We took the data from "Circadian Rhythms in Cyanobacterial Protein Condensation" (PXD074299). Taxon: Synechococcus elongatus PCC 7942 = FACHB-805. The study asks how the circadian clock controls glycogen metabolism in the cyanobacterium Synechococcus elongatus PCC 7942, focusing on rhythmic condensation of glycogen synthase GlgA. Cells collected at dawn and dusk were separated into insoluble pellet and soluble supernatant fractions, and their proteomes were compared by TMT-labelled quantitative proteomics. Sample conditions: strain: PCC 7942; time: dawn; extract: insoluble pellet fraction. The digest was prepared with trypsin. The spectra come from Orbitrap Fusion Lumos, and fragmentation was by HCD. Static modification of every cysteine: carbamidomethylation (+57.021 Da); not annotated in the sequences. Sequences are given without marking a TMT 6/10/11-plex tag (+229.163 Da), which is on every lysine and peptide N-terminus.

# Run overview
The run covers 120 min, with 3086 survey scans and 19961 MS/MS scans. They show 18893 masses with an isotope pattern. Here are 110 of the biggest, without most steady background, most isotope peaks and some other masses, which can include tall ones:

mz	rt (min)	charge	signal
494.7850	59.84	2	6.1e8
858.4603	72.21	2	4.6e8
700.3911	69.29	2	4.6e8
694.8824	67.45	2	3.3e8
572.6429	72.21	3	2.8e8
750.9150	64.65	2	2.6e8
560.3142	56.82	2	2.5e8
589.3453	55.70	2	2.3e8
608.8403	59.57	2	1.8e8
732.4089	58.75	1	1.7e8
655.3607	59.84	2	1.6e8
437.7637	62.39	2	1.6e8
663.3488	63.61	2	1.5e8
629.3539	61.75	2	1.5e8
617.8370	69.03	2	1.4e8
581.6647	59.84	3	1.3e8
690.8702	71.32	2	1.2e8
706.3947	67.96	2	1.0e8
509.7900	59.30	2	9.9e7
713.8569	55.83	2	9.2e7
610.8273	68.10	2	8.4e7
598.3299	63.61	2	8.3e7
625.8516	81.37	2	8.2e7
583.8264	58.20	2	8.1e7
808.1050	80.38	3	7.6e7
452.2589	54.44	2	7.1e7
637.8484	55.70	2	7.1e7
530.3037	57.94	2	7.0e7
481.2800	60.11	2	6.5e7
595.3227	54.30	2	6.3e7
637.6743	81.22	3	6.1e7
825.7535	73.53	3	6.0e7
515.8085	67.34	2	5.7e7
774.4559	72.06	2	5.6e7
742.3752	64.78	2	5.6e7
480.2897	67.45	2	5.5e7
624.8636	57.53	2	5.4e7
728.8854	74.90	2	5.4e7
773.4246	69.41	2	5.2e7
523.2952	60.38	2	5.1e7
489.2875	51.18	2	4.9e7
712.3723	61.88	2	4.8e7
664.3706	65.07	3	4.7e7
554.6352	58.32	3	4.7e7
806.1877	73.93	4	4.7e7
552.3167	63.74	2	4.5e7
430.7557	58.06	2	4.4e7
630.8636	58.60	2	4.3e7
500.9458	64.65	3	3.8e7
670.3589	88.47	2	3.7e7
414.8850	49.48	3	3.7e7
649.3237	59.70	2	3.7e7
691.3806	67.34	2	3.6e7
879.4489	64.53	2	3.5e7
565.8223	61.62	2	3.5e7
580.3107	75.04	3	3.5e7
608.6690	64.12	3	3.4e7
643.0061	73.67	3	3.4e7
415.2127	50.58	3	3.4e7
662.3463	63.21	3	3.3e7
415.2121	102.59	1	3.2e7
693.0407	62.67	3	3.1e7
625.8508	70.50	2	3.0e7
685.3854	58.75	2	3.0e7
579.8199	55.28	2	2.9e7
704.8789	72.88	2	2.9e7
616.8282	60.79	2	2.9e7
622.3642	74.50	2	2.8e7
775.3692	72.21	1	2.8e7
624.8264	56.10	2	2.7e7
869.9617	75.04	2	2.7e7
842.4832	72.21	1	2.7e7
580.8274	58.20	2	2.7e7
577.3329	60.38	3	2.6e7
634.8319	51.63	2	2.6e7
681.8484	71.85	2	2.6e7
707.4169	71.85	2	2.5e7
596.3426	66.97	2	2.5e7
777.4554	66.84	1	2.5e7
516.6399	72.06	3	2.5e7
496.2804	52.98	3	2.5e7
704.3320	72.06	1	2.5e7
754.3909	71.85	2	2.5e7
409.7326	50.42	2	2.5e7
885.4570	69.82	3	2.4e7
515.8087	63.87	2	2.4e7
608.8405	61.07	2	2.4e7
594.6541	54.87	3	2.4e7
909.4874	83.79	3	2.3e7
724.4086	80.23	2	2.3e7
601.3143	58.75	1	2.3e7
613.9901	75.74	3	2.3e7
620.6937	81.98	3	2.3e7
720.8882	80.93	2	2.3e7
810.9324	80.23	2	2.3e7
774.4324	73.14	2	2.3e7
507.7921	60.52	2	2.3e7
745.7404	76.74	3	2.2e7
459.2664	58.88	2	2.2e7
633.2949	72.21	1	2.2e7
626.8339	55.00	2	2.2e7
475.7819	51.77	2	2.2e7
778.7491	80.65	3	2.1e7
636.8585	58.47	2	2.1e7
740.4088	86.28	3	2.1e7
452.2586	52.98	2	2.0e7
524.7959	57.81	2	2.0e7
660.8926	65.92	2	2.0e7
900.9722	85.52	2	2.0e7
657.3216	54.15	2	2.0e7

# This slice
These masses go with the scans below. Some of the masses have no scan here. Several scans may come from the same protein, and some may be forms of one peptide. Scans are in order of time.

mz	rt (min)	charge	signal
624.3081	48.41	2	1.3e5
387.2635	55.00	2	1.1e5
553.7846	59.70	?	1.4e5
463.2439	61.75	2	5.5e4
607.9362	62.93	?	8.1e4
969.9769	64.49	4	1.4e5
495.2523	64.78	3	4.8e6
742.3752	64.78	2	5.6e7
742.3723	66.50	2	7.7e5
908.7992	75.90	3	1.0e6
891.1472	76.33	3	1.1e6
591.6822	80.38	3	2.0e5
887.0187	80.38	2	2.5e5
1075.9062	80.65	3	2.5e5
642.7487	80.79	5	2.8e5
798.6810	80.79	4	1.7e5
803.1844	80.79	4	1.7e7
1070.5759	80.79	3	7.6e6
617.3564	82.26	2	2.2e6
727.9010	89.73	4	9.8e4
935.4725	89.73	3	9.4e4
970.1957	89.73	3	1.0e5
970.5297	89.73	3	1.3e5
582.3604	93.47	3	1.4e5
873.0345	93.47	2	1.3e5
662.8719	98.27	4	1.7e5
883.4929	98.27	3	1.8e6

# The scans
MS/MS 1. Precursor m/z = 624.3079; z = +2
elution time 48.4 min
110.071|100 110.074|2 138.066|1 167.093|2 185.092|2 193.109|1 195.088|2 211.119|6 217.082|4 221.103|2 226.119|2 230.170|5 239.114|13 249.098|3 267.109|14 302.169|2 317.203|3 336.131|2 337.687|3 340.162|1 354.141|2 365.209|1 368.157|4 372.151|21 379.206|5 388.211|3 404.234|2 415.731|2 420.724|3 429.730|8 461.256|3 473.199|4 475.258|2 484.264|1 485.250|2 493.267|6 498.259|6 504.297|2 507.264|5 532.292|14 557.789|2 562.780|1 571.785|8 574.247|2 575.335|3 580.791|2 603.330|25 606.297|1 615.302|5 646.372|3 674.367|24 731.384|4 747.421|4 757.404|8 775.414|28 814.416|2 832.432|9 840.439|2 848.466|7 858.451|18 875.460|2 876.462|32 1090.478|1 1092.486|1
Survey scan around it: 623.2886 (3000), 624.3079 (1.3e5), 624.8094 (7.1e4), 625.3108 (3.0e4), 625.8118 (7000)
ID: SSGAAATTHES
P(correct): 0.99
Explained peaks: Imm-H (110.071), int TH-CO (211.119), y2-H2O (217.082), int TH-H2O (221.103), tag ion (230.170), int TH (239.114), int HE-H2O (249.098), int HE (267.109), b1 (317.203), int TTH (340.162), y3-H2O (354.141), int THE (368.157), y3 (372.151), b2 (404.234), b3 (461.256), y4 (473.199), b9-H2O 2+ (498.259), a4 (504.297), b9 2+ (507.264), b4 (532.292), b10-H2O 2+ (562.780), b10 2+ (571.785), y5 (574.247), a5 (575.335), b5 (603.330), precursor-H2O 2+ (615.302), a6 (646.372), b6 (674.367), a7 (747.421), b7-H2O (757.404), b7 (775.414), a8 (848.466), b8-H2O (858.451), b8 (876.462)

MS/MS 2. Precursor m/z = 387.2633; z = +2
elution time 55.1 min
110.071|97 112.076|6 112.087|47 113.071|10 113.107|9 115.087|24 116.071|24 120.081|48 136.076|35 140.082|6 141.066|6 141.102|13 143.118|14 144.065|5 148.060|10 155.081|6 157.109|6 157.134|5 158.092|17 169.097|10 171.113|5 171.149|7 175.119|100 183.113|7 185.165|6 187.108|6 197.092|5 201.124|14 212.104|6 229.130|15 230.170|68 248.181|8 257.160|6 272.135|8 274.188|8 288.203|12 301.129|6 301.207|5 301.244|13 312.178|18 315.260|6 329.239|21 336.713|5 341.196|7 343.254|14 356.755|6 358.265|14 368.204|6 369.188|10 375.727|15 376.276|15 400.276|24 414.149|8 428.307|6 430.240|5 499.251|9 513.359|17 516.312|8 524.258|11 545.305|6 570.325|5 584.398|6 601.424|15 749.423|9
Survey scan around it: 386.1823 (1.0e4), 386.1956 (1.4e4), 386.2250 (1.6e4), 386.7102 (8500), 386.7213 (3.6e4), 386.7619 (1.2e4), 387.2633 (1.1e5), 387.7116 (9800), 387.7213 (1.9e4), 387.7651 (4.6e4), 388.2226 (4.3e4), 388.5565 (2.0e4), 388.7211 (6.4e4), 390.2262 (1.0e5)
ID: no confident match

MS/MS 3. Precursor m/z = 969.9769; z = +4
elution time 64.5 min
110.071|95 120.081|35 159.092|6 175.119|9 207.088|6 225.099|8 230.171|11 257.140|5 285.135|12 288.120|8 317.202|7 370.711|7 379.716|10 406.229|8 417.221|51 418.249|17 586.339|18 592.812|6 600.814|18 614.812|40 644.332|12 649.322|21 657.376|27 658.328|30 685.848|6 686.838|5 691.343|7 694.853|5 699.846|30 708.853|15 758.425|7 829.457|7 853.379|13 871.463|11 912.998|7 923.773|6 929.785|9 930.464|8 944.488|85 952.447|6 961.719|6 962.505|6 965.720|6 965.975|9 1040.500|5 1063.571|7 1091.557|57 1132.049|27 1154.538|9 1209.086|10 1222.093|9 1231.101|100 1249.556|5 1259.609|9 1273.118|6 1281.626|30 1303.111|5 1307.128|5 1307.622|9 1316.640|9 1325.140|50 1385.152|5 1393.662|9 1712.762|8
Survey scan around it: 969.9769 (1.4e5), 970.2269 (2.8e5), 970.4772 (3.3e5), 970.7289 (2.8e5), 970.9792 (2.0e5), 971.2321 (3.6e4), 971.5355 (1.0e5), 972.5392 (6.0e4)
ID: STPAATADFHSTPTPSPLRPSSSEATTVSAYN(+0.98)GQGR
P(correct): 0.98
Explained peaks: Imm-H (110.071), Imm-F (120.081), y1 (175.119), int HS-H2O (207.088), int HS (225.099), tag ion (230.171), int FH-CO (257.140), int FH (285.135), int TAD (288.120), b1 (317.202), y4 (417.221), b2 (418.249), b4 (586.339), b10 2+ (614.812), b11-H2O 2+ (649.322), b5 (657.376), b11 2+ (658.328), b12-H2O 2+ (699.846), b12 2+ (708.853), b6 (758.425), b7 (829.457), y8 (853.379), b8 (944.488), y9 (952.447), precursor-NH3 4+ (965.720), precursor-NH3 4+ 13C (965.975), y30 3+ (1040.500), a9 (1063.571), b9 (1091.557), y22 2+ (1132.049), y11 (1154.538), y24-H2O 2+ (1222.093), y24 2+ (1231.101), y25-NH3 2+ (1273.118), y25 2+ (1281.626), y26 2+ (1325.140), y27-NH3 2+ (1385.152), y27 2+ (1393.662), y17 (1712.762)

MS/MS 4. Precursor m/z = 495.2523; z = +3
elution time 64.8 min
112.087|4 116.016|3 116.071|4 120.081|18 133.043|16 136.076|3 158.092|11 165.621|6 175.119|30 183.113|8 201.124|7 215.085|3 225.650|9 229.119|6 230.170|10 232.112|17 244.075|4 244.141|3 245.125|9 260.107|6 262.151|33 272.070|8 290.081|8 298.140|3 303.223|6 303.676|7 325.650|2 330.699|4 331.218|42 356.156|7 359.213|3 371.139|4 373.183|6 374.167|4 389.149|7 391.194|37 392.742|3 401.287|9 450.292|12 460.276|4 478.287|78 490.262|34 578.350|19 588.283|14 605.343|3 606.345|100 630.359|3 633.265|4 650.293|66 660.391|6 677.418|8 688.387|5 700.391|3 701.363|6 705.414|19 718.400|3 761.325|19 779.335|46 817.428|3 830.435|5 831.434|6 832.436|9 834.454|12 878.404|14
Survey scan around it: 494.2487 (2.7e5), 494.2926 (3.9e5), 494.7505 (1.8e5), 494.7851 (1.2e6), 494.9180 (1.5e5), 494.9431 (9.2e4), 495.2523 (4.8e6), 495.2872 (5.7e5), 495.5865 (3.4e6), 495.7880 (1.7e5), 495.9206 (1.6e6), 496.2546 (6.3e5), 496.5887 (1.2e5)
ID: TFQVECVESR
P(correct): 0.99
Explained peaks: Imm-R-NH3 (112.087), Imm-F (120.081), Imm-C(cam) (133.043), y1-NH3 (158.092), y1 (175.119), int VE-CO (201.124), int VE (229.119), tag ion (230.170), int CV-CO (232.112), y2-H2O (244.141), y2-NH3 (245.125), int CV (260.107), y2 (262.151), int EC-H2O (272.070), int EC (290.081), a1 (303.223), y5 2+ (325.650), b1 (331.218), int VEC-H2O (371.139), y3-H2O (373.183), y3-NH3 (374.167), int VEC (389.149), y3 (391.194), a2 (450.292), b2-H2O (460.276), b2 (478.287), y4 (490.262), a3 (578.350), b3 (606.345), y5-NH3 (633.265), y5 (650.293), a4 (677.418), b4-NH3 (688.387), b4 (705.414), y6-H2O (761.325), y6 (779.335), b5-NH3 (817.428), b5 (834.454), y7 (878.404)
Probably co-isolated: EGGDILR (2+), giving y3 (401.287), b4 (588.283), y6 (630.359), b5 (701.363)

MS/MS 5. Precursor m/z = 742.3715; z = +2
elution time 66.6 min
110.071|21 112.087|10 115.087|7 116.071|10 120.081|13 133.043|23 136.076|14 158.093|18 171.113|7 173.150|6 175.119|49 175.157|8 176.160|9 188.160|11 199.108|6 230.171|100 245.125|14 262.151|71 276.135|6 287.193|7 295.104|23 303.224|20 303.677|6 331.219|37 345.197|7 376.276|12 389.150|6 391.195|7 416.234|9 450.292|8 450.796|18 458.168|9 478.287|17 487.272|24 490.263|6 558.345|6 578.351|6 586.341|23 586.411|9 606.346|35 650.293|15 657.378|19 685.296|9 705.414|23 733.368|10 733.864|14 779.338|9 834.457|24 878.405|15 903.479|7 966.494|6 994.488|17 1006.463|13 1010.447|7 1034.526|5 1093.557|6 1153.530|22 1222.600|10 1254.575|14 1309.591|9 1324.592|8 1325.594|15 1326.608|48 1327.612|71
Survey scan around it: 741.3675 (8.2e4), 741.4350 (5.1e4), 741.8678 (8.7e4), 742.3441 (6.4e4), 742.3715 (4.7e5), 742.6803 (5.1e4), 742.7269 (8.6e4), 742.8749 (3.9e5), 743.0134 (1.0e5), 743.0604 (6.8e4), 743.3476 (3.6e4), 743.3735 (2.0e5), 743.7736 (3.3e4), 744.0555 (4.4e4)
Same neutral mass as scan 4, at another charge, but 2 min later. Recurring here: scan 4's b5, y1, y2, y3, y4, y5, y6 and y7.
ID: TFQVECVESR
P(correct): 0.99
Explained peaks: Imm-R-NH3 (112.087), Imm-F (120.081), Imm-C(cam) (133.043), y1-NH3 (158.093), y1 (175.119), tag ion (230.171), y2-NH3 (245.125), y2 (262.151), int FQ (276.135), a1 (303.224), b1 (331.219), int VEC (389.150), y3 (391.195), a2 (450.292), b2 (478.287), y4 (490.263), a3 (578.351), b3 (606.346), y5 (650.293), b4 (705.414), precursor-H2O 2+ (733.368), precursor-NH3 2+ (733.864), y6 (779.338), b5 (834.457), y7 (878.405), a6 (966.494), b6 (994.488), y8 (1006.463), b7 (1093.557), y9 (1153.530), b8 (1222.600)

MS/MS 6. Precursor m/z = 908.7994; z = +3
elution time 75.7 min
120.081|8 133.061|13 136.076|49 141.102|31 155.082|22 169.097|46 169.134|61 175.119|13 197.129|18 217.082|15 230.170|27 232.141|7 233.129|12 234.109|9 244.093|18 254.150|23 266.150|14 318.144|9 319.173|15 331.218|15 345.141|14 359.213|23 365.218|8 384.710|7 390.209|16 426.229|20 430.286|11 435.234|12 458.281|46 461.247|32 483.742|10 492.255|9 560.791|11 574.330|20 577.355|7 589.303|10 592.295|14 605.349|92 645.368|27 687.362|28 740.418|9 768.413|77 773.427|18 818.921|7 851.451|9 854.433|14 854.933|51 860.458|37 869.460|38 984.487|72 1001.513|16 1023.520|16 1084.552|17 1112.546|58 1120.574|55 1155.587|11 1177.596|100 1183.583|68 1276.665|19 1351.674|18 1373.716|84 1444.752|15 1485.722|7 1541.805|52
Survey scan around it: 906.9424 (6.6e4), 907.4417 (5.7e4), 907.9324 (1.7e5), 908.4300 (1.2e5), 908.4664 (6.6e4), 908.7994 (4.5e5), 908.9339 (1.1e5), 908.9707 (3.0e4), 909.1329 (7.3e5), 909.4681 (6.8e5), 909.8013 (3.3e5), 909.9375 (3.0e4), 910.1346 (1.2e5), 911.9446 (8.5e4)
ID: EVFYTDQAPAPVGPYSQAIAASGR
P(correct): 0.99
Explained peaks: Imm-F (120.081), Imm-Y (136.076), int AP-CO (141.102), int GP (155.082), int AP (169.097), int PV-CO (169.134), y1 (175.119), int PV (197.129), int TD (217.082), tag ion (230.170), y2 (232.141), int DQ (244.093), int PVG (254.150), int PAP (266.150), int GPY (318.144), y3 (319.173), a1 (331.218), int TDQ (345.141), b1 (359.213), int PAPV (365.218), y4 (390.209), a2 (430.286), b2 (458.281), y5 (461.247), y11 2+ (560.791), y6 (574.330), a3 (577.355), y12 2+ (589.303), b3 (605.349), y7 (645.368), y14 2+ (687.362), a4 (740.418), b4 (768.413), y8 (773.427), b5-H2O (851.451), y9 (860.458), b5 (869.460), b6 (984.487), y10 (1023.520), a7 (1084.552), b7 (1112.546), y11 (1120.574), a8 (1155.587), y12 (1177.596), b8 (1183.583), y13 (1276.665), b10 (1351.674), y14 (1373.716), y15 (1444.752), y16 (1541.805)

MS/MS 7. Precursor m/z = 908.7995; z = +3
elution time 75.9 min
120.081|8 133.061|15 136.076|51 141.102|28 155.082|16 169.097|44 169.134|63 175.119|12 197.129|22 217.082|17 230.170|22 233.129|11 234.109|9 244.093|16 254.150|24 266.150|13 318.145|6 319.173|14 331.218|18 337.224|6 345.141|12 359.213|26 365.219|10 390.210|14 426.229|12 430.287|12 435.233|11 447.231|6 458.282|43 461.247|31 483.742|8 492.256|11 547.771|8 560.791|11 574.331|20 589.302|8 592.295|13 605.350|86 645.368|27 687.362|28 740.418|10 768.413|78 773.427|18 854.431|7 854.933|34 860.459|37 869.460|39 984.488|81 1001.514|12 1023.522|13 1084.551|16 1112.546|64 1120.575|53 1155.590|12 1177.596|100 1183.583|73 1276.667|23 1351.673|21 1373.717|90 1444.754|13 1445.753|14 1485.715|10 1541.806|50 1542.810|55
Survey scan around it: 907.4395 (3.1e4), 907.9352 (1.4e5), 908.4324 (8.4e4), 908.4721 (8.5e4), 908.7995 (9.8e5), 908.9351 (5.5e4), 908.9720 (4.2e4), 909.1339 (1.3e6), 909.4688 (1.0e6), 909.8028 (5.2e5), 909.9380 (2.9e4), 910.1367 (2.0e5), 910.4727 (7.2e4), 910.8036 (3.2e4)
The same precursor as scan 6 and at about the same time. The peaks in common include scan 6's y11 2+, y12, y12 2+, y13, y14, y14 2+, y15 and y16.
ID: EVFYTDQAPAPVGPYSQAIAASGR
P(correct): 0.99
Explained peaks: Imm-F (120.081), Imm-Y (136.076), int AP-CO (141.102), int GP (155.082), int AP (169.097), int PV-CO (169.134), y1 (175.119), int PV (197.129), int TD (217.082), tag ion (230.170), int DQ (244.093), int PVG (254.150), int PAP (266.150), int GPY (318.145), y3 (319.173), a1 (331.218), int TDQ (345.141), b1 (359.213), int PAPV (365.219), y4 (390.210), a2 (430.287), b2 (458.282), y5 (461.247), y11 2+ (560.791), y6 (574.331), y12 2+ (589.302), b3 (605.350), y7 (645.368), y14 2+ (687.362), a4 (740.418), b4 (768.413), y8 (773.427), y9 (860.459), b5 (869.460), b6 (984.488), y10 (1023.522), a7 (1084.551), b7 (1112.546), y11 (1120.575), a8 (1155.590), y12 (1177.596), b8 (1183.583), y13 (1276.667), b10 (1351.673), y14 (1373.717), y15 (1444.754), y15 13C (1445.753), y16 (1541.806), y16 13C (1542.810)

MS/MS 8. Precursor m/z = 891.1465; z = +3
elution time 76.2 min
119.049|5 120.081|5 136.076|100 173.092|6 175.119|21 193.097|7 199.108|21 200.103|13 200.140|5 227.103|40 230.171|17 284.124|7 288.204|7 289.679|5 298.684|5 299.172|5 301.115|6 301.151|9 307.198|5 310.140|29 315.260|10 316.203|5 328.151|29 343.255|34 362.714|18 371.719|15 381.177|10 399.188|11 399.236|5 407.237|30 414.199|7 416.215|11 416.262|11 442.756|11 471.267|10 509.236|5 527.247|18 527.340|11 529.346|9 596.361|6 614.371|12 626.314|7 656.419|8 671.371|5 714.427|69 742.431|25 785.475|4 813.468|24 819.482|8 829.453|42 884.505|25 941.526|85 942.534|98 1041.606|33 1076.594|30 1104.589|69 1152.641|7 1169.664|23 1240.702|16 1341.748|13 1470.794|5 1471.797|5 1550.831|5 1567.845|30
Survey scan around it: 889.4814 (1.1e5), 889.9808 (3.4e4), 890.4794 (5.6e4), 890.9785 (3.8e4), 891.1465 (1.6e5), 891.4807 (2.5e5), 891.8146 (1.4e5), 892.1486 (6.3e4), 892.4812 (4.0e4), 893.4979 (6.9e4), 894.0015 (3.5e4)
ID: LPSSQAAGYPETAQVIDGQIQIR
P(correct): 0.99
Explained peaks: Imm-Y (136.076), int TA (173.092), y1 (175.119), int PE-CO (199.108), int QA (200.103), int PE (227.103), tag ion (230.171), y2 (288.204), int AQV (299.172), int DGQ (301.115), int TAQ (301.151), int PET-H2O (310.140), a1 (315.260), int PET (328.151), b1 (343.255), int PETA (399.188), y3-NH3 (399.236), int IDGQ (414.199), y3 (416.262), int PETAQ (527.247), b3 (527.340), y4 (529.346), b4-H2O (596.361), b4 (614.371), int PETAQV (626.314), y6 (714.427), b5 (742.431), a6 (785.475), b6 (813.468), y7 (829.453), b7 (884.505), b8 (941.526), y8 (942.534), y9 (1041.606), a9 (1076.594), b9 (1104.589), y10-NH3 (1152.641), y10 (1169.664), y11 (1240.702), y12 (1341.748), y13 (1470.794), y13 13C (1471.797), y14-NH3 (1550.831), y14 (1567.845)

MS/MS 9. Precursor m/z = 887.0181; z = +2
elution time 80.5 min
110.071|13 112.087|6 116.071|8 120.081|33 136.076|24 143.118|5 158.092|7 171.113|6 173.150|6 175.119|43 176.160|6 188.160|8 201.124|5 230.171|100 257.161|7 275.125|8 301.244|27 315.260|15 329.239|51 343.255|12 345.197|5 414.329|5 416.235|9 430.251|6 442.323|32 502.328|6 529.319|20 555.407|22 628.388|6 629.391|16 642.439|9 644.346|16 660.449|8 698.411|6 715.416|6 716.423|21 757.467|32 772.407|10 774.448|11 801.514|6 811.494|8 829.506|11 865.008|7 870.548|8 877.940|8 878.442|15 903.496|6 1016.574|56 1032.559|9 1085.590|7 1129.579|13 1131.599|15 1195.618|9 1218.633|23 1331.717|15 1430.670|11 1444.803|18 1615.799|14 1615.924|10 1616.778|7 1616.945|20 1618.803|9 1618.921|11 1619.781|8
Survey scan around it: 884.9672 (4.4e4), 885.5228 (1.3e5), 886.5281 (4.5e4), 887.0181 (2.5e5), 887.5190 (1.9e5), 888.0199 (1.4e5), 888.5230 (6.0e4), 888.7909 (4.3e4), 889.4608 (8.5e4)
ID: VLLSN(+0.98)LEGTAVTAVR
P(correct): 0.99
Explained peaks: Imm-R-NH3 (112.087), int AV-CO (143.118), y1-NH3 (158.092), int AV (171.113), y1 (175.119), int LS (201.124), tag ion (230.171), y2-NH3 (257.161), a1 (301.244), b1 (329.239), a2 (414.329), b2 (442.323), b3 (555.407), b4 (642.439), b5 (757.467), y8 (774.448), b6 (870.548), y9 (903.496), y10 (1016.574), y11 (1131.599), y12 (1218.633), y13 (1331.717), y14 (1444.803)

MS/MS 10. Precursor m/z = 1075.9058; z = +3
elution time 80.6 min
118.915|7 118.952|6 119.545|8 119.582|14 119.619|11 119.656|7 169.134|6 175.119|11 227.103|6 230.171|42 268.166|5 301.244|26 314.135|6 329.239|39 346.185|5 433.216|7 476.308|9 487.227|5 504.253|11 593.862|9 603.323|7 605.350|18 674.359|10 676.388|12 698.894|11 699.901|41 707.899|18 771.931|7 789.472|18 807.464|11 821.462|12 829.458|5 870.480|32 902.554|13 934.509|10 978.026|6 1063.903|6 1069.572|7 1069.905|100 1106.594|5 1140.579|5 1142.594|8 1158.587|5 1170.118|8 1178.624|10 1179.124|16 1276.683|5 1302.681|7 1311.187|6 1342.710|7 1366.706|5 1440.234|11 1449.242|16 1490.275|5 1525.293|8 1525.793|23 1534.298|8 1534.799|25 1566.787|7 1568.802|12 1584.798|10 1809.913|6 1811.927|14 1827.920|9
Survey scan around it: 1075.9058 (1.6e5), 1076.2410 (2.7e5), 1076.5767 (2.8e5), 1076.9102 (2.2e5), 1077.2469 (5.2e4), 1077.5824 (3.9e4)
ID: no peptide assigned

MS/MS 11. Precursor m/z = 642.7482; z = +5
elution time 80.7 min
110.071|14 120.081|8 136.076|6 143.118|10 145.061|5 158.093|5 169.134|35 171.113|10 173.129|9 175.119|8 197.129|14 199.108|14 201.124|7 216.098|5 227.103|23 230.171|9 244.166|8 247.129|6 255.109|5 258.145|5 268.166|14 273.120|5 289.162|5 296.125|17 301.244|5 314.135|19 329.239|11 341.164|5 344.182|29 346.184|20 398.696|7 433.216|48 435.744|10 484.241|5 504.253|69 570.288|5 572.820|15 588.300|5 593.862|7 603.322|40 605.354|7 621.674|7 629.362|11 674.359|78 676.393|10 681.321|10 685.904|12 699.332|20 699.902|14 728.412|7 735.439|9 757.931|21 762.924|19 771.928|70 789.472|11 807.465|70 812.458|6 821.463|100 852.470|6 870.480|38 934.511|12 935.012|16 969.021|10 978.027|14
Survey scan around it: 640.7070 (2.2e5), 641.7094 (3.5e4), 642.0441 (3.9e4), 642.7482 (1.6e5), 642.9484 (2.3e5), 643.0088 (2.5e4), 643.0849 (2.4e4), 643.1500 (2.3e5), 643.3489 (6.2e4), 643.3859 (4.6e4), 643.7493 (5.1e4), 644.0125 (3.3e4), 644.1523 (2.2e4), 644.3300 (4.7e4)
ID: VFEALIQRPDGSVPESLGSQPVAVASGGGR
P(correct): 0.99
Explained peaks: Imm-F (120.081), int LG-CO (143.118), int GS (145.061), y1-NH3 (158.093), int VP-CO (169.134), int LG (171.113), int SL-CO (173.129), y1 (175.119), int VP (197.129), int PE-CO (199.108), int SL (201.124), int SQ (216.098), int PE (227.103), tag ion (230.171), int GSQ-H2O (255.109), int SLG (258.145), int PVA (268.166), int GSQ (273.120), y3 (289.162), int PES-H2O (296.125), a1 (301.244), int PES (314.135), b1 (329.239), y4 (346.184), y5 (433.216), y10 2+ (435.744), int PESLG (484.241), y6 (504.253), b8 2+ (593.862), y7 (603.322), b3 (605.354), y8 (674.359), b4 (676.393), b10 2+ (699.902), b11 2+ (728.412), b12-H2O 2+ (762.924), b12 2+ (771.928), b5 (789.472), b13-H2O 2+ (812.458), b13 2+ (821.463), y10-H2O (852.470), y10 (870.480), b15 2+ (934.511), b15 2+ 13C (935.012), b16-H2O 2+ (969.021), b16 2+ (978.027)

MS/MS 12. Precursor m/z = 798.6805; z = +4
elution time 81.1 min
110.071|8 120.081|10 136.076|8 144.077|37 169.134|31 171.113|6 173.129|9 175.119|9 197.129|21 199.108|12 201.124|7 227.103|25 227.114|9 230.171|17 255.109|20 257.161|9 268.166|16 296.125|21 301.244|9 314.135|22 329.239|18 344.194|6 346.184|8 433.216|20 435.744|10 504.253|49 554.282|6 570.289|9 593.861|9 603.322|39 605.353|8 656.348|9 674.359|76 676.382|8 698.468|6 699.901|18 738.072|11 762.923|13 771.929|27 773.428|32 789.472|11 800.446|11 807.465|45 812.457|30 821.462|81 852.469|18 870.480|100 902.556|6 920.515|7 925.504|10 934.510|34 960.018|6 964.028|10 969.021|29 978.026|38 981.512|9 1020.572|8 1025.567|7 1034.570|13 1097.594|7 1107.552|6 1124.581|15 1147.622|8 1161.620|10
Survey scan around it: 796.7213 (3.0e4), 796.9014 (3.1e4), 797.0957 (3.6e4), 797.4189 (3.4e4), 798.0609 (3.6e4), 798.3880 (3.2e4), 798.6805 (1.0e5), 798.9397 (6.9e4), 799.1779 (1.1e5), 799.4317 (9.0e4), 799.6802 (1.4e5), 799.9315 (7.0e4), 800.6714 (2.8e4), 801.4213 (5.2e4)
ID: unassigned

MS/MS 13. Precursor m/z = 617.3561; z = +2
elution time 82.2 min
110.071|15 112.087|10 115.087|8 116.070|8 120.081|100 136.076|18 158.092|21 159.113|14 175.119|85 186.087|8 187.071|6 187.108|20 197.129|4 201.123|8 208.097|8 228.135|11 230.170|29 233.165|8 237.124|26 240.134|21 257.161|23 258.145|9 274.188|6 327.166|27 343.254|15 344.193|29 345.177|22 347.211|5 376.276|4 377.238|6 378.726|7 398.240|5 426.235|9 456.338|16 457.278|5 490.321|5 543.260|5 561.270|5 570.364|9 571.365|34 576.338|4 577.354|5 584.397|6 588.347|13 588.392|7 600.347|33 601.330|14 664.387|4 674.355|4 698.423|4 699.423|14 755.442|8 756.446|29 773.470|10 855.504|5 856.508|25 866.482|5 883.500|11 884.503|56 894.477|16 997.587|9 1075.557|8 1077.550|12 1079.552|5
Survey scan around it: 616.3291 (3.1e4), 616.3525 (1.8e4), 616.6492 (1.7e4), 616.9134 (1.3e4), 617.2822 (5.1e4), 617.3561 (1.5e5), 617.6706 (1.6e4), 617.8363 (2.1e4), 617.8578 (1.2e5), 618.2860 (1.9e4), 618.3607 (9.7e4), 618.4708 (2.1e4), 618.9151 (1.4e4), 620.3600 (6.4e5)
ID: LIDQGQIFA
P(correct): 0.99
Explained peaks: Imm-F (120.081), tag ion (230.170), y2 (237.124), b1 (343.254), b2 (456.338), b3 (571.365), b4 (699.423), b5 (756.446), a6 (856.508), b6 (884.503), b7 (997.587)

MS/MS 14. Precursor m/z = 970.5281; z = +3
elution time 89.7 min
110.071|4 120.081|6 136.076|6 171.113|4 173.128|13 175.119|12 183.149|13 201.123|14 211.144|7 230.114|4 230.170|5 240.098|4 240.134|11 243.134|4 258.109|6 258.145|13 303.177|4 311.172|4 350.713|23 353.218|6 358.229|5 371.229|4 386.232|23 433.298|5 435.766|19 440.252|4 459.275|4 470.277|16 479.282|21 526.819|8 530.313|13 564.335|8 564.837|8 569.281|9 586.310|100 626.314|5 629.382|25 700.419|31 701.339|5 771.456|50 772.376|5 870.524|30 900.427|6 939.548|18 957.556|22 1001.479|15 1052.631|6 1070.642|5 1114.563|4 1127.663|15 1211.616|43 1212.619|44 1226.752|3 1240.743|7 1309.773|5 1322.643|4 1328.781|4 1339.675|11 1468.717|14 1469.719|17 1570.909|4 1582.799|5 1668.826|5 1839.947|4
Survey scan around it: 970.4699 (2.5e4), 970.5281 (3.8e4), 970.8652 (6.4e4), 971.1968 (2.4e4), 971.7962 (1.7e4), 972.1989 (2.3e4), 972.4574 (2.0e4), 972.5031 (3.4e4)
ID: QTAVAAVSLGLSIEQPITQADPWQR isolated at M+1
P(correct): 0.90
Explained peaks: int AV (171.113), int SL-CO (173.128), y1 (175.119), int PI-CO (183.149), int SL (201.123), int PI (211.144), int TQ (230.114), tag ion (230.170), int EQ-H2O (240.098), int AVS-H2O (240.134), int IE (243.134), int EQ (258.109), int AVS (258.145), y2 (303.177), b1 (358.229), int AVSL (371.229), int QPIT (440.252), b2 (459.275), b3 (530.313), y4-NH3 (569.281), y4 (586.310), int PITQAD (626.314), b4 (629.382), b5 (700.419), y5 (701.339), b6 (771.456), y6 (772.376), b7 (870.524), y7 (900.427), b8-H2O (939.548), b8 (957.556), y8 (1001.479), b9-H2O (1052.631), b9 (1070.642), y9 (1114.563), b10 (1127.663), y10 (1211.616), y10 13C (1212.619), b11 (1240.743), b12-H2O (1309.773), y11-NH3 (1322.643), y11 (1339.675), y12 (1468.717), y12 13C (1469.719), y14 (1668.826)

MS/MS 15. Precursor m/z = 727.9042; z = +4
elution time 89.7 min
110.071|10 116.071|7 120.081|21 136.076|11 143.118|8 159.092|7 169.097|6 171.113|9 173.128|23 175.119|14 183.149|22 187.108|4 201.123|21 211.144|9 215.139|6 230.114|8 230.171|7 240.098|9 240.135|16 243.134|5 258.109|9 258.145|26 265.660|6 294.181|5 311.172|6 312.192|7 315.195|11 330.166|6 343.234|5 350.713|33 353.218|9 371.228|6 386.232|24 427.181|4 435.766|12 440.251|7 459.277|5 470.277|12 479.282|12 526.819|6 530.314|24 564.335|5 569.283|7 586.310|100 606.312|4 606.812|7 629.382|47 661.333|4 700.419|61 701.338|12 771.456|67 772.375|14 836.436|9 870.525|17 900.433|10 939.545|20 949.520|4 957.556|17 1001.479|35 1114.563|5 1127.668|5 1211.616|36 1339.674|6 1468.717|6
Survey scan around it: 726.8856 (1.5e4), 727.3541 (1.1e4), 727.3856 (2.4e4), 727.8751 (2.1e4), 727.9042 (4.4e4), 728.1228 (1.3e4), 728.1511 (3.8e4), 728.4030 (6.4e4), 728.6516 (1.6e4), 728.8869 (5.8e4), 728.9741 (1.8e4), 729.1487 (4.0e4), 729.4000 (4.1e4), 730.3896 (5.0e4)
ID: QTAVAAVSLGLSIEQPITQADPWQR
P(correct): 0.90
Explained peaks: int AV-CO (143.118), Imm-W (159.092), int VS-H2O (169.097), int AV (171.113), int SL-CO (173.128), y1 (175.119), int PI-CO (183.149), int VS (187.108), int SL (201.123), int PI (211.144), int IT (215.139), int TQ (230.114), tag ion (230.171), int EQ-H2O (240.098), int AVS-H2O (240.135), int IE (243.134), int EQ (258.109), int AVS (258.145), int PIT-H2O (294.181), int PIT (312.192), int SIE (330.166), int AVSL (371.228), int QPIT (440.251), b2 (459.277), b3 (530.314), y4-NH3 (569.283), y4 (586.310), y10 2+ (606.312), b4 (629.382), y11-H2O 2+ (661.333), b5 (700.419), y5 (701.338), b6 (771.456), y6 (772.375), b7 (870.525), y7 (900.433), b8-H2O (939.545), b8 (957.556), y8 (1001.479), y9 (1114.563), b10 (1127.668), y10 (1211.616), y11 (1339.674), y12 (1468.717)

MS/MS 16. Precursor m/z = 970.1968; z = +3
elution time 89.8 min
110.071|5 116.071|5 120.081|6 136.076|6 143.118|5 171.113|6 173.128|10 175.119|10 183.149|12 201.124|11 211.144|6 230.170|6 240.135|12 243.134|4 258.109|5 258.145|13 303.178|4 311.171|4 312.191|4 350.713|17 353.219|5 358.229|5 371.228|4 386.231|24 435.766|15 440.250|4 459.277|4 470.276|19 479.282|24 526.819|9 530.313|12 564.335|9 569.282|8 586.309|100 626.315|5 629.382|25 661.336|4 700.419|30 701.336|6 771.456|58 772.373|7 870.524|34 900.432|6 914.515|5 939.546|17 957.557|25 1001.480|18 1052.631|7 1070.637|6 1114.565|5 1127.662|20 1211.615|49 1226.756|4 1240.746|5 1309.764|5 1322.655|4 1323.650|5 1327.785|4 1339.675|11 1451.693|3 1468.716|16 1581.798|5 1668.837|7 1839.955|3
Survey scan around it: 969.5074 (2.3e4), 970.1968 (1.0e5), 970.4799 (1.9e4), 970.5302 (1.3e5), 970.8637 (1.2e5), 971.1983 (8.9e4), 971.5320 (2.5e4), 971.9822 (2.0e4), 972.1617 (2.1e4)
The same neutral mass as scan 15, in a different charge state and at about the same time. The peaks in common include scan 15's y5, y6, y7, y8, y9, y10, y11 and y12.
ID: QTAVAAVSLGLSIEQPITQADPWQR
P(correct): 0.99
Explained peaks: int AV-CO (143.118), int AV (171.113), int SL-CO (173.128), y1 (175.119), int PI-CO (183.149), int SL (201.124), int PI (211.144), tag ion (230.170), int AVS-H2O (240.135), int IE (243.134), int EQ (258.109), int AVS (258.145), y2 (303.178), int PIT (312.191), b1 (358.229), int AVSL (371.228), int QPIT (440.250), b2 (459.277), b3 (530.313), y4-NH3 (569.282), y4 (586.309), int PITQAD (626.315), b4 (629.382), y11-H2O 2+ (661.336), b5 (700.419), y5 (701.336), b6 (771.456), y6 (772.373), b7 (870.524), y7 (900.432), b8-H2O (939.546), b8 (957.557), y8 (1001.480), b9-H2O (1052.631), b9 (1070.637), y9 (1114.565), b10 (1127.662), y10 (1211.615), b11 (1240.746), b12-H2O (1309.764), y11-NH3 (1322.655), y11-NH3 13C (1323.650), b12 (1327.785), y11 (1339.675), y12-NH3 (1451.693), y12 (1468.716), y13 (1581.798), y14 (1668.837)

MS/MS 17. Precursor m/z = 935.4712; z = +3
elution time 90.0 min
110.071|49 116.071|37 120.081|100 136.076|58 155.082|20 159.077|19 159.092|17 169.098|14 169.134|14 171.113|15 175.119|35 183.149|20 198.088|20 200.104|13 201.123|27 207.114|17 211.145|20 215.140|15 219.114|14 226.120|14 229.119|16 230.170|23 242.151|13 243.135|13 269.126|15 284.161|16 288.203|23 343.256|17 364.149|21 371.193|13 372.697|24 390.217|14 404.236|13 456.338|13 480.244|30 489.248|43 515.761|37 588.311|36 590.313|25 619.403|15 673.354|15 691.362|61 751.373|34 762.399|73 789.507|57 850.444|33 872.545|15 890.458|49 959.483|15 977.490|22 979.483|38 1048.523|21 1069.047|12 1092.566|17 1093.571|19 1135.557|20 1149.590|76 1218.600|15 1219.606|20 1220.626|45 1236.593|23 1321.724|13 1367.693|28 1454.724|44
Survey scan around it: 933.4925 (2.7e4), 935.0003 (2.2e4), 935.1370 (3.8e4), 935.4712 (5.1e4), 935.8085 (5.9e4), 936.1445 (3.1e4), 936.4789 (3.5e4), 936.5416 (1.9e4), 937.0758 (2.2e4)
ID: SSWTAQSASTLSFAGLEVYGNELR isolated at M+1
P(correct): 0.85
Competing matches: something unlisted (0.15)
Explained peaks: Imm-F (120.081), Imm-Y (136.076), int SA (159.077), Imm-W (159.092), int GL (171.113), y1 (175.119), int AQ (200.104), int LS (201.123), int TL (215.140), int FA (219.114), int EV (229.119), tag ion (230.170), int AGL (242.151), int LE (243.135), y2 (288.203), int AGLE (371.193), b2 (404.236), y5 (588.311), b3 (590.313), b4-H2O (673.354), b4 (691.362), y6 (751.373), b5 (762.399), y7 (850.444), b6 (890.458), b7-H2O (959.483), b7 (977.490), y8 (979.483), b8 (1048.523), y9 (1092.566), y9 13C (1093.571), b9 (1135.557), y10 (1149.590), b10-H2O (1218.600), b10-H2O 13C (1219.606), y11 (1220.626), b10 (1236.593), y12 (1367.693), y13 (1454.724)

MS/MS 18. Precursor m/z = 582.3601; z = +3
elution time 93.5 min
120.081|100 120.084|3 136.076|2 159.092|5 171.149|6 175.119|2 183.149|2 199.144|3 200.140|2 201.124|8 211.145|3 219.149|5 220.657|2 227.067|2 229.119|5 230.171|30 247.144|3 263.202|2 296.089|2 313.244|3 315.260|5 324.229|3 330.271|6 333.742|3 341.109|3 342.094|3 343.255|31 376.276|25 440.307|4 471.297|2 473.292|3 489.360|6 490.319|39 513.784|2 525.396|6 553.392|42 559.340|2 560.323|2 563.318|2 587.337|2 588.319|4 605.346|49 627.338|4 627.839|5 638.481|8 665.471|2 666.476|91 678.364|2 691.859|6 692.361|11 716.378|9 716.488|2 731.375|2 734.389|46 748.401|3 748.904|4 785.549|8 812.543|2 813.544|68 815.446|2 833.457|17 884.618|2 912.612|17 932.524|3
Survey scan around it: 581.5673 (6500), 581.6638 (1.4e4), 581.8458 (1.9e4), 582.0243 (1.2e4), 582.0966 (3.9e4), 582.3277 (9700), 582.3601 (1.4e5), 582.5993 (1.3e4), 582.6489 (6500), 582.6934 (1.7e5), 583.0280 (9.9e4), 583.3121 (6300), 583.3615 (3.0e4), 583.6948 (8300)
ID: LPILFVVEN(+0.98)NK
P(correct): 0.99
Explained peaks: Imm-F (120.081), int VV-CO (171.149), int PI-CO (183.149), int VV (199.144), int VE-CO (201.124), int PI (211.145), int FV-CO (219.149), int VE (229.119), tag ion (230.171), int FV (247.144), a1 (315.260), int PIL (324.229), b1 (343.255), y1 (376.276), b2 (440.307), int PILF (471.297), y2-NH3 (473.292), y2 (490.319), a3 (525.396), b3 (553.392), y3-H2O (587.337), y3-NH3 (588.319), y3 (605.346), a4 (638.481), b4 (666.476), y4-H2O (716.378), y4 (734.389), a5 (785.549), b5 (813.544), y5-H2O (815.446), y5 (833.457), a6 (884.618), b6 (912.612), y6 (932.524)

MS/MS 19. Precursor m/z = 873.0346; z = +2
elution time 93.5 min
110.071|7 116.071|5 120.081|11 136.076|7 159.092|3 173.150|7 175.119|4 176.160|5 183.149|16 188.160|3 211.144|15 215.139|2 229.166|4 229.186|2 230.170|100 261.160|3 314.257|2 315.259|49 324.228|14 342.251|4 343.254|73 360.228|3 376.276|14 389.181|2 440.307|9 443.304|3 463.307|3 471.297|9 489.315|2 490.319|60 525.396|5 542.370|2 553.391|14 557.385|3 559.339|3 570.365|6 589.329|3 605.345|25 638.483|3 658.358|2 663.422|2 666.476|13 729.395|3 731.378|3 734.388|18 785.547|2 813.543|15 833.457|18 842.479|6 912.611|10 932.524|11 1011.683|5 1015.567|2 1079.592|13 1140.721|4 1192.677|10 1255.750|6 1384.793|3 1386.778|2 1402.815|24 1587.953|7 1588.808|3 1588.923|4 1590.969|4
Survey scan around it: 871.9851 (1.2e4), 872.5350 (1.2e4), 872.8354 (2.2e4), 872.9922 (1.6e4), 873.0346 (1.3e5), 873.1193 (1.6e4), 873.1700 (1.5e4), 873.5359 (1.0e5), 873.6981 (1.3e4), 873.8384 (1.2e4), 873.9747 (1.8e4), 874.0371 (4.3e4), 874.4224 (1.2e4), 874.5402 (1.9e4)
Same neutral mass as scan 18, at another charge and at about the same time. Shared peaks include that scan's b5, b6, y1, y2, y3, y4, y5 and y6.
ID: LPILFVVEN(+0.98)NK
P(correct): 0.99
Explained peaks: Imm-F (120.081), int PI-CO (183.149), int PI (211.144), tag ion (230.170), int LF (261.160), a1 (315.259), int PIL (324.228), b1 (343.254), int LFV (360.228), y1 (376.276), b2 (440.307), int PILF (471.297), y2 (490.319), a3 (525.396), b3 (553.391), int PILFV (570.365), y3 (605.345), a4 (638.483), b4 (666.476), y4 (734.388), a5 (785.547), b5 (813.543), y5 (833.457), b6 (912.611), y6 (932.524), b7 (1011.683), y7 (1079.592), b8 (1140.721), y8 (1192.677), b9 (1255.750), y10-H2O (1384.793), y10 (1402.815)

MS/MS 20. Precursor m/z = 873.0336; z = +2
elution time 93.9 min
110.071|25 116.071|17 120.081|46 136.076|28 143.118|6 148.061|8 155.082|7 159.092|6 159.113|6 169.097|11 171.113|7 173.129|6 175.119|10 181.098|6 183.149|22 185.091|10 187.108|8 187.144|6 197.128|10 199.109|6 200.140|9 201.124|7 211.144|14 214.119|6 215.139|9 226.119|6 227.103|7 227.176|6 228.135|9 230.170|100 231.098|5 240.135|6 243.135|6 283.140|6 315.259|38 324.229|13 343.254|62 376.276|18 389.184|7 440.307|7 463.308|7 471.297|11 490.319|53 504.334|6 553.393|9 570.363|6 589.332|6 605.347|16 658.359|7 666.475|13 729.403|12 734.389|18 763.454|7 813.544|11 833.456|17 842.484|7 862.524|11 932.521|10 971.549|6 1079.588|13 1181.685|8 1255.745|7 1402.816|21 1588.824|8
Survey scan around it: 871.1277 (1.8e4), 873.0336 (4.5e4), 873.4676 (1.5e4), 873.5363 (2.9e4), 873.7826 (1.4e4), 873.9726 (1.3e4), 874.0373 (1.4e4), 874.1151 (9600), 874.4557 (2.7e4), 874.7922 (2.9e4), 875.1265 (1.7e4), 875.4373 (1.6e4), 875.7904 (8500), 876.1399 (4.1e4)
Same precursor as scan 19 and at about the same time. Recurring here: scan 19's y1, y2, y3, y4, y5, y6, y7 and y10.
ID: LPILFVVEN(+0.98)NK
P(correct): 0.99
Explained peaks: Imm-F (120.081), int PI-CO (183.149), int PI (211.144), int IL (227.176), tag ion (230.170), a1 (315.259), int PIL (324.229), b1 (343.254), y1 (376.276), b2 (440.307), int PILF (471.297), y2 (490.319), b3 (553.393), int PILFV (570.363), y3 (605.347), b4 (666.475), y4 (734.389), b5 (813.544), y5 (833.456), y6 (932.521), y7 (1079.588), b9 (1255.745), y10 (1402.816)

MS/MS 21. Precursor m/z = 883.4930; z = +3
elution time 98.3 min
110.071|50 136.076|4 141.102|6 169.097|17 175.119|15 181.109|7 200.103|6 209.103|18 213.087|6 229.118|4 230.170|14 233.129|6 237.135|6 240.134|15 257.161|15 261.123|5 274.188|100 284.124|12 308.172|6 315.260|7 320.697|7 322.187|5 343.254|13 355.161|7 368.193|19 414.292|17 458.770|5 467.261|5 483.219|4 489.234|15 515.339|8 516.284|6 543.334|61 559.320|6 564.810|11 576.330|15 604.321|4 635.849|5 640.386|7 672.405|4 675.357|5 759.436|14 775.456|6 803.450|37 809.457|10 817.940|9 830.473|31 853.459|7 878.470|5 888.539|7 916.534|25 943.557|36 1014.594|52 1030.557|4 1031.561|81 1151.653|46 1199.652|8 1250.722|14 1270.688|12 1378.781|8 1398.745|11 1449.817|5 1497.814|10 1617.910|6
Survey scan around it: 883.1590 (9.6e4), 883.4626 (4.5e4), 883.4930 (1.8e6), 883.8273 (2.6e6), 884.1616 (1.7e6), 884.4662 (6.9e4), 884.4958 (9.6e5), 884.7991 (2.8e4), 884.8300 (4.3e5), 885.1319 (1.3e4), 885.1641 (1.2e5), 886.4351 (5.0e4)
ID: LAEPYIDPAAQVHAIASIIGDVR
P(correct): 0.99
Explained peaks: Imm-H (110.071), Imm-Y (136.076), int PA-CO (141.102), int PA (169.097), y1 (175.119), int HA-CO (181.109), int AQ (200.103), int HA (209.103), int DP (213.087), int ID (229.118), tag ion (230.170), int PY-CO (233.129), int VH (237.135), int PAA (240.134), y2-NH3 (257.161), int PY (261.123), y2 (274.188), int DPA (284.124), int VHA (308.172), a1 (315.260), int HAI (322.187), b1 (343.254), int DPAA (355.161), int PAAQ (368.193), b2 (414.292), int PAAQV (467.261), int PYID (489.234), a3 (515.339), b3 (543.334), y5 (559.320), y11 2+ (576.330), int PAAQVH (604.321), b4 (640.386), y6 (672.405), y7 (759.436), a5 (775.456), b5 (803.450), y16 2+ (809.457), b13 2+ (817.940), y8 (830.473), b14 2+ (853.459), a6 (888.539), b6 (916.534), y9 (943.557), y10 (1014.594), b7 (1031.561), y11 (1151.653), b9 (1199.652), y12 (1250.722), b10 (1270.688), y13 (1378.781), b11 (1398.745), y14 (1449.817), b12 (1497.814), y16 (1617.910)

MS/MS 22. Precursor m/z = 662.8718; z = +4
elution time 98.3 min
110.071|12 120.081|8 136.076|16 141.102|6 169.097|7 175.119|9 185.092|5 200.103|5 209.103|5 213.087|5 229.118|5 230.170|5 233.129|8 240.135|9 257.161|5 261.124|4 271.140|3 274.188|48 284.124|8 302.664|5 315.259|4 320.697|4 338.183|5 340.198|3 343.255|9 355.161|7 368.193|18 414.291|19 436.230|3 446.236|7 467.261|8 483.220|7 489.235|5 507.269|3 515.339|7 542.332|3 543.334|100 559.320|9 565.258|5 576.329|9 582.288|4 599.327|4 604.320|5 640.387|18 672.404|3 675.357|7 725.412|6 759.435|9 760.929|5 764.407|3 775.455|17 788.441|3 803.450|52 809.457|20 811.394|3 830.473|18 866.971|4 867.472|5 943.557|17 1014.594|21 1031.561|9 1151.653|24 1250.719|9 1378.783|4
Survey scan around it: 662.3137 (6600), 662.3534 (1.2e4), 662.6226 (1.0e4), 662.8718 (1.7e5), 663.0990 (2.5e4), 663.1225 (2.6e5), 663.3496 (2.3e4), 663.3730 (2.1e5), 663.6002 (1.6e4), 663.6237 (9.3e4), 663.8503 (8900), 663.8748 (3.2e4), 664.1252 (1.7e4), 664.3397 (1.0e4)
Same neutral mass as scan 21, at another charge and at about the same time. Shared peaks include that scan's y8, y9, y10, y11, y11 2+, y12, y13 and y16 2+.
ID: LAEPYIDPAAQVHAIASIIGDVR
P(correct): 0.99
Explained peaks: Imm-H (110.071), Imm-Y (136.076), int PA-CO (141.102), int PA (169.097), y1 (175.119), int DP-CO (185.092), int AQ (200.103), int HA (209.103), int DP (213.087), int ID (229.118), tag ion (230.170), int PY-CO (233.129), int PAA (240.135), y2-NH3 (257.161), int PY (261.124), int AAQ (271.140), y2 (274.188), int DPA (284.124), a1 (315.259), b1 (343.255), int DPAA (355.161), int PAAQ (368.193), b2 (414.291), int AQVH (436.230), y4 (446.236), int PAAQV (467.261), int PYID (489.235), a3 (515.339), b3 (543.334), y5 (559.320), y11 2+ (576.329), int PAAQVH (604.320), b4 (640.387), y6 (672.404), y14 2+ (725.412), y7 (759.435), y15 2+ (760.929), a5 (775.455), b5 (803.450), y16 2+ (809.457), y8 (830.473), y17 2+ (866.971), y17 2+ 13C (867.472), y9 (943.557), y10 (1014.594), b7 (1031.561), y11 (1151.653), y12 (1250.719), y13 (1378.783)

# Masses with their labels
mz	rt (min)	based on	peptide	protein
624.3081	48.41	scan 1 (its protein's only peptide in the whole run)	SSGAAATTHES	purD (rests on one peptide)
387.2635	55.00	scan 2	unknown	-
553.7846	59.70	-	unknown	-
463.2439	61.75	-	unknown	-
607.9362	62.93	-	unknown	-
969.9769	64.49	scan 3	STPAATADFHSTPTPSPLRPSSSEATTVSAYN(+0.98)GQGR	ccmM
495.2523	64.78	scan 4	TFQVECVESR	rpoA
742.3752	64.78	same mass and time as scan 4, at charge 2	TFQVECVESR	rpoA
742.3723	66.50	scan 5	TFQVECVESR	rpoA
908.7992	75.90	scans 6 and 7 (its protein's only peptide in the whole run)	EVFYTDQAPAPVGPYSQAIAASGR	YjgF-like protein (Q31PL7) (rests on one peptide)
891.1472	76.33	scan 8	LPSSQAAGYPETAQVIDGQIQIR	minC
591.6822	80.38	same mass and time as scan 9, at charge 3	VLLSN(+0.98)LEGTAVTAVR	rpoA
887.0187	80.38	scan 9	VLLSN(+0.98)LEGTAVTAVR	rpoA
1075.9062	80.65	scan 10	unknown	-
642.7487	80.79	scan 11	VFEALIQRPDGSVPESLGSQPVAVASGGGR	ccmM
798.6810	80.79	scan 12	unknown	-
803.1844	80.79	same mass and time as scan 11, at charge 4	VFEALIQRPDGSVPESLGSQPVAVASGGGR	ccmM
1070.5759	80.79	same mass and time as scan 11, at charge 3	VFEALIQRPDGSVPESLGSQPVAVASGGGR	ccmM
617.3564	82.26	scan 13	LIDQGQIFA	acid phosphatase (Q31Q50)
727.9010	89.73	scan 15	QTAVAAVSLGLSIEQPITQADPWQR	minC
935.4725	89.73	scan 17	SSWTAQSASTLSFAGLEVYGNELR isolated at M+1	acid phosphatase (Q31Q50)
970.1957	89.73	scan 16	QTAVAAVSLGLSIEQPITQADPWQR	minC
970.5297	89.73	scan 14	QTAVAAVSLGLSIEQPITQADPWQR isolated at M+1	minC
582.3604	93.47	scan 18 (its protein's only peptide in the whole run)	LPILFVVEN(+0.98)NK	pdhA (rests on one peptide)
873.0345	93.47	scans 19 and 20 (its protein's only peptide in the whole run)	LPILFVVEN(+0.98)NK	pdhA (rests on one peptide)
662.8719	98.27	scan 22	LAEPYIDPAAQVHAIASIIGDVR	ccmM
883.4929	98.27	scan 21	LAEPYIDPAAQVHAIASIIGDVR	ccmM

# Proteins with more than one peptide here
- Scans 3, 11, 21 and 22: 3 peptides of Carboxysome assembly protein CcmM (ccmM, Q03513). These scans cover residues 15-37, 189-224 and 301-330 of its 539 residues.
- Scans 4, 5 and 9: 2 peptides of DNA-directed RNA polymerase subunit alpha (rpoA, Q31L30). These scans cover residues 2-11 and 42-56 of its 309 residues.
- Scans 8, 14, 15 and 16: 2 peptides of Probable septum site-determining protein MinC (minC, Q31LN8). These scans cover residues 131-155 and 243-265 of its 272 residues.
- Scans 13 and 17: 2 peptides of acid phosphatase (Synpcc7942_0787, Q31Q50). These scans cover residues 251-274 and 284-292 of its 292 residues.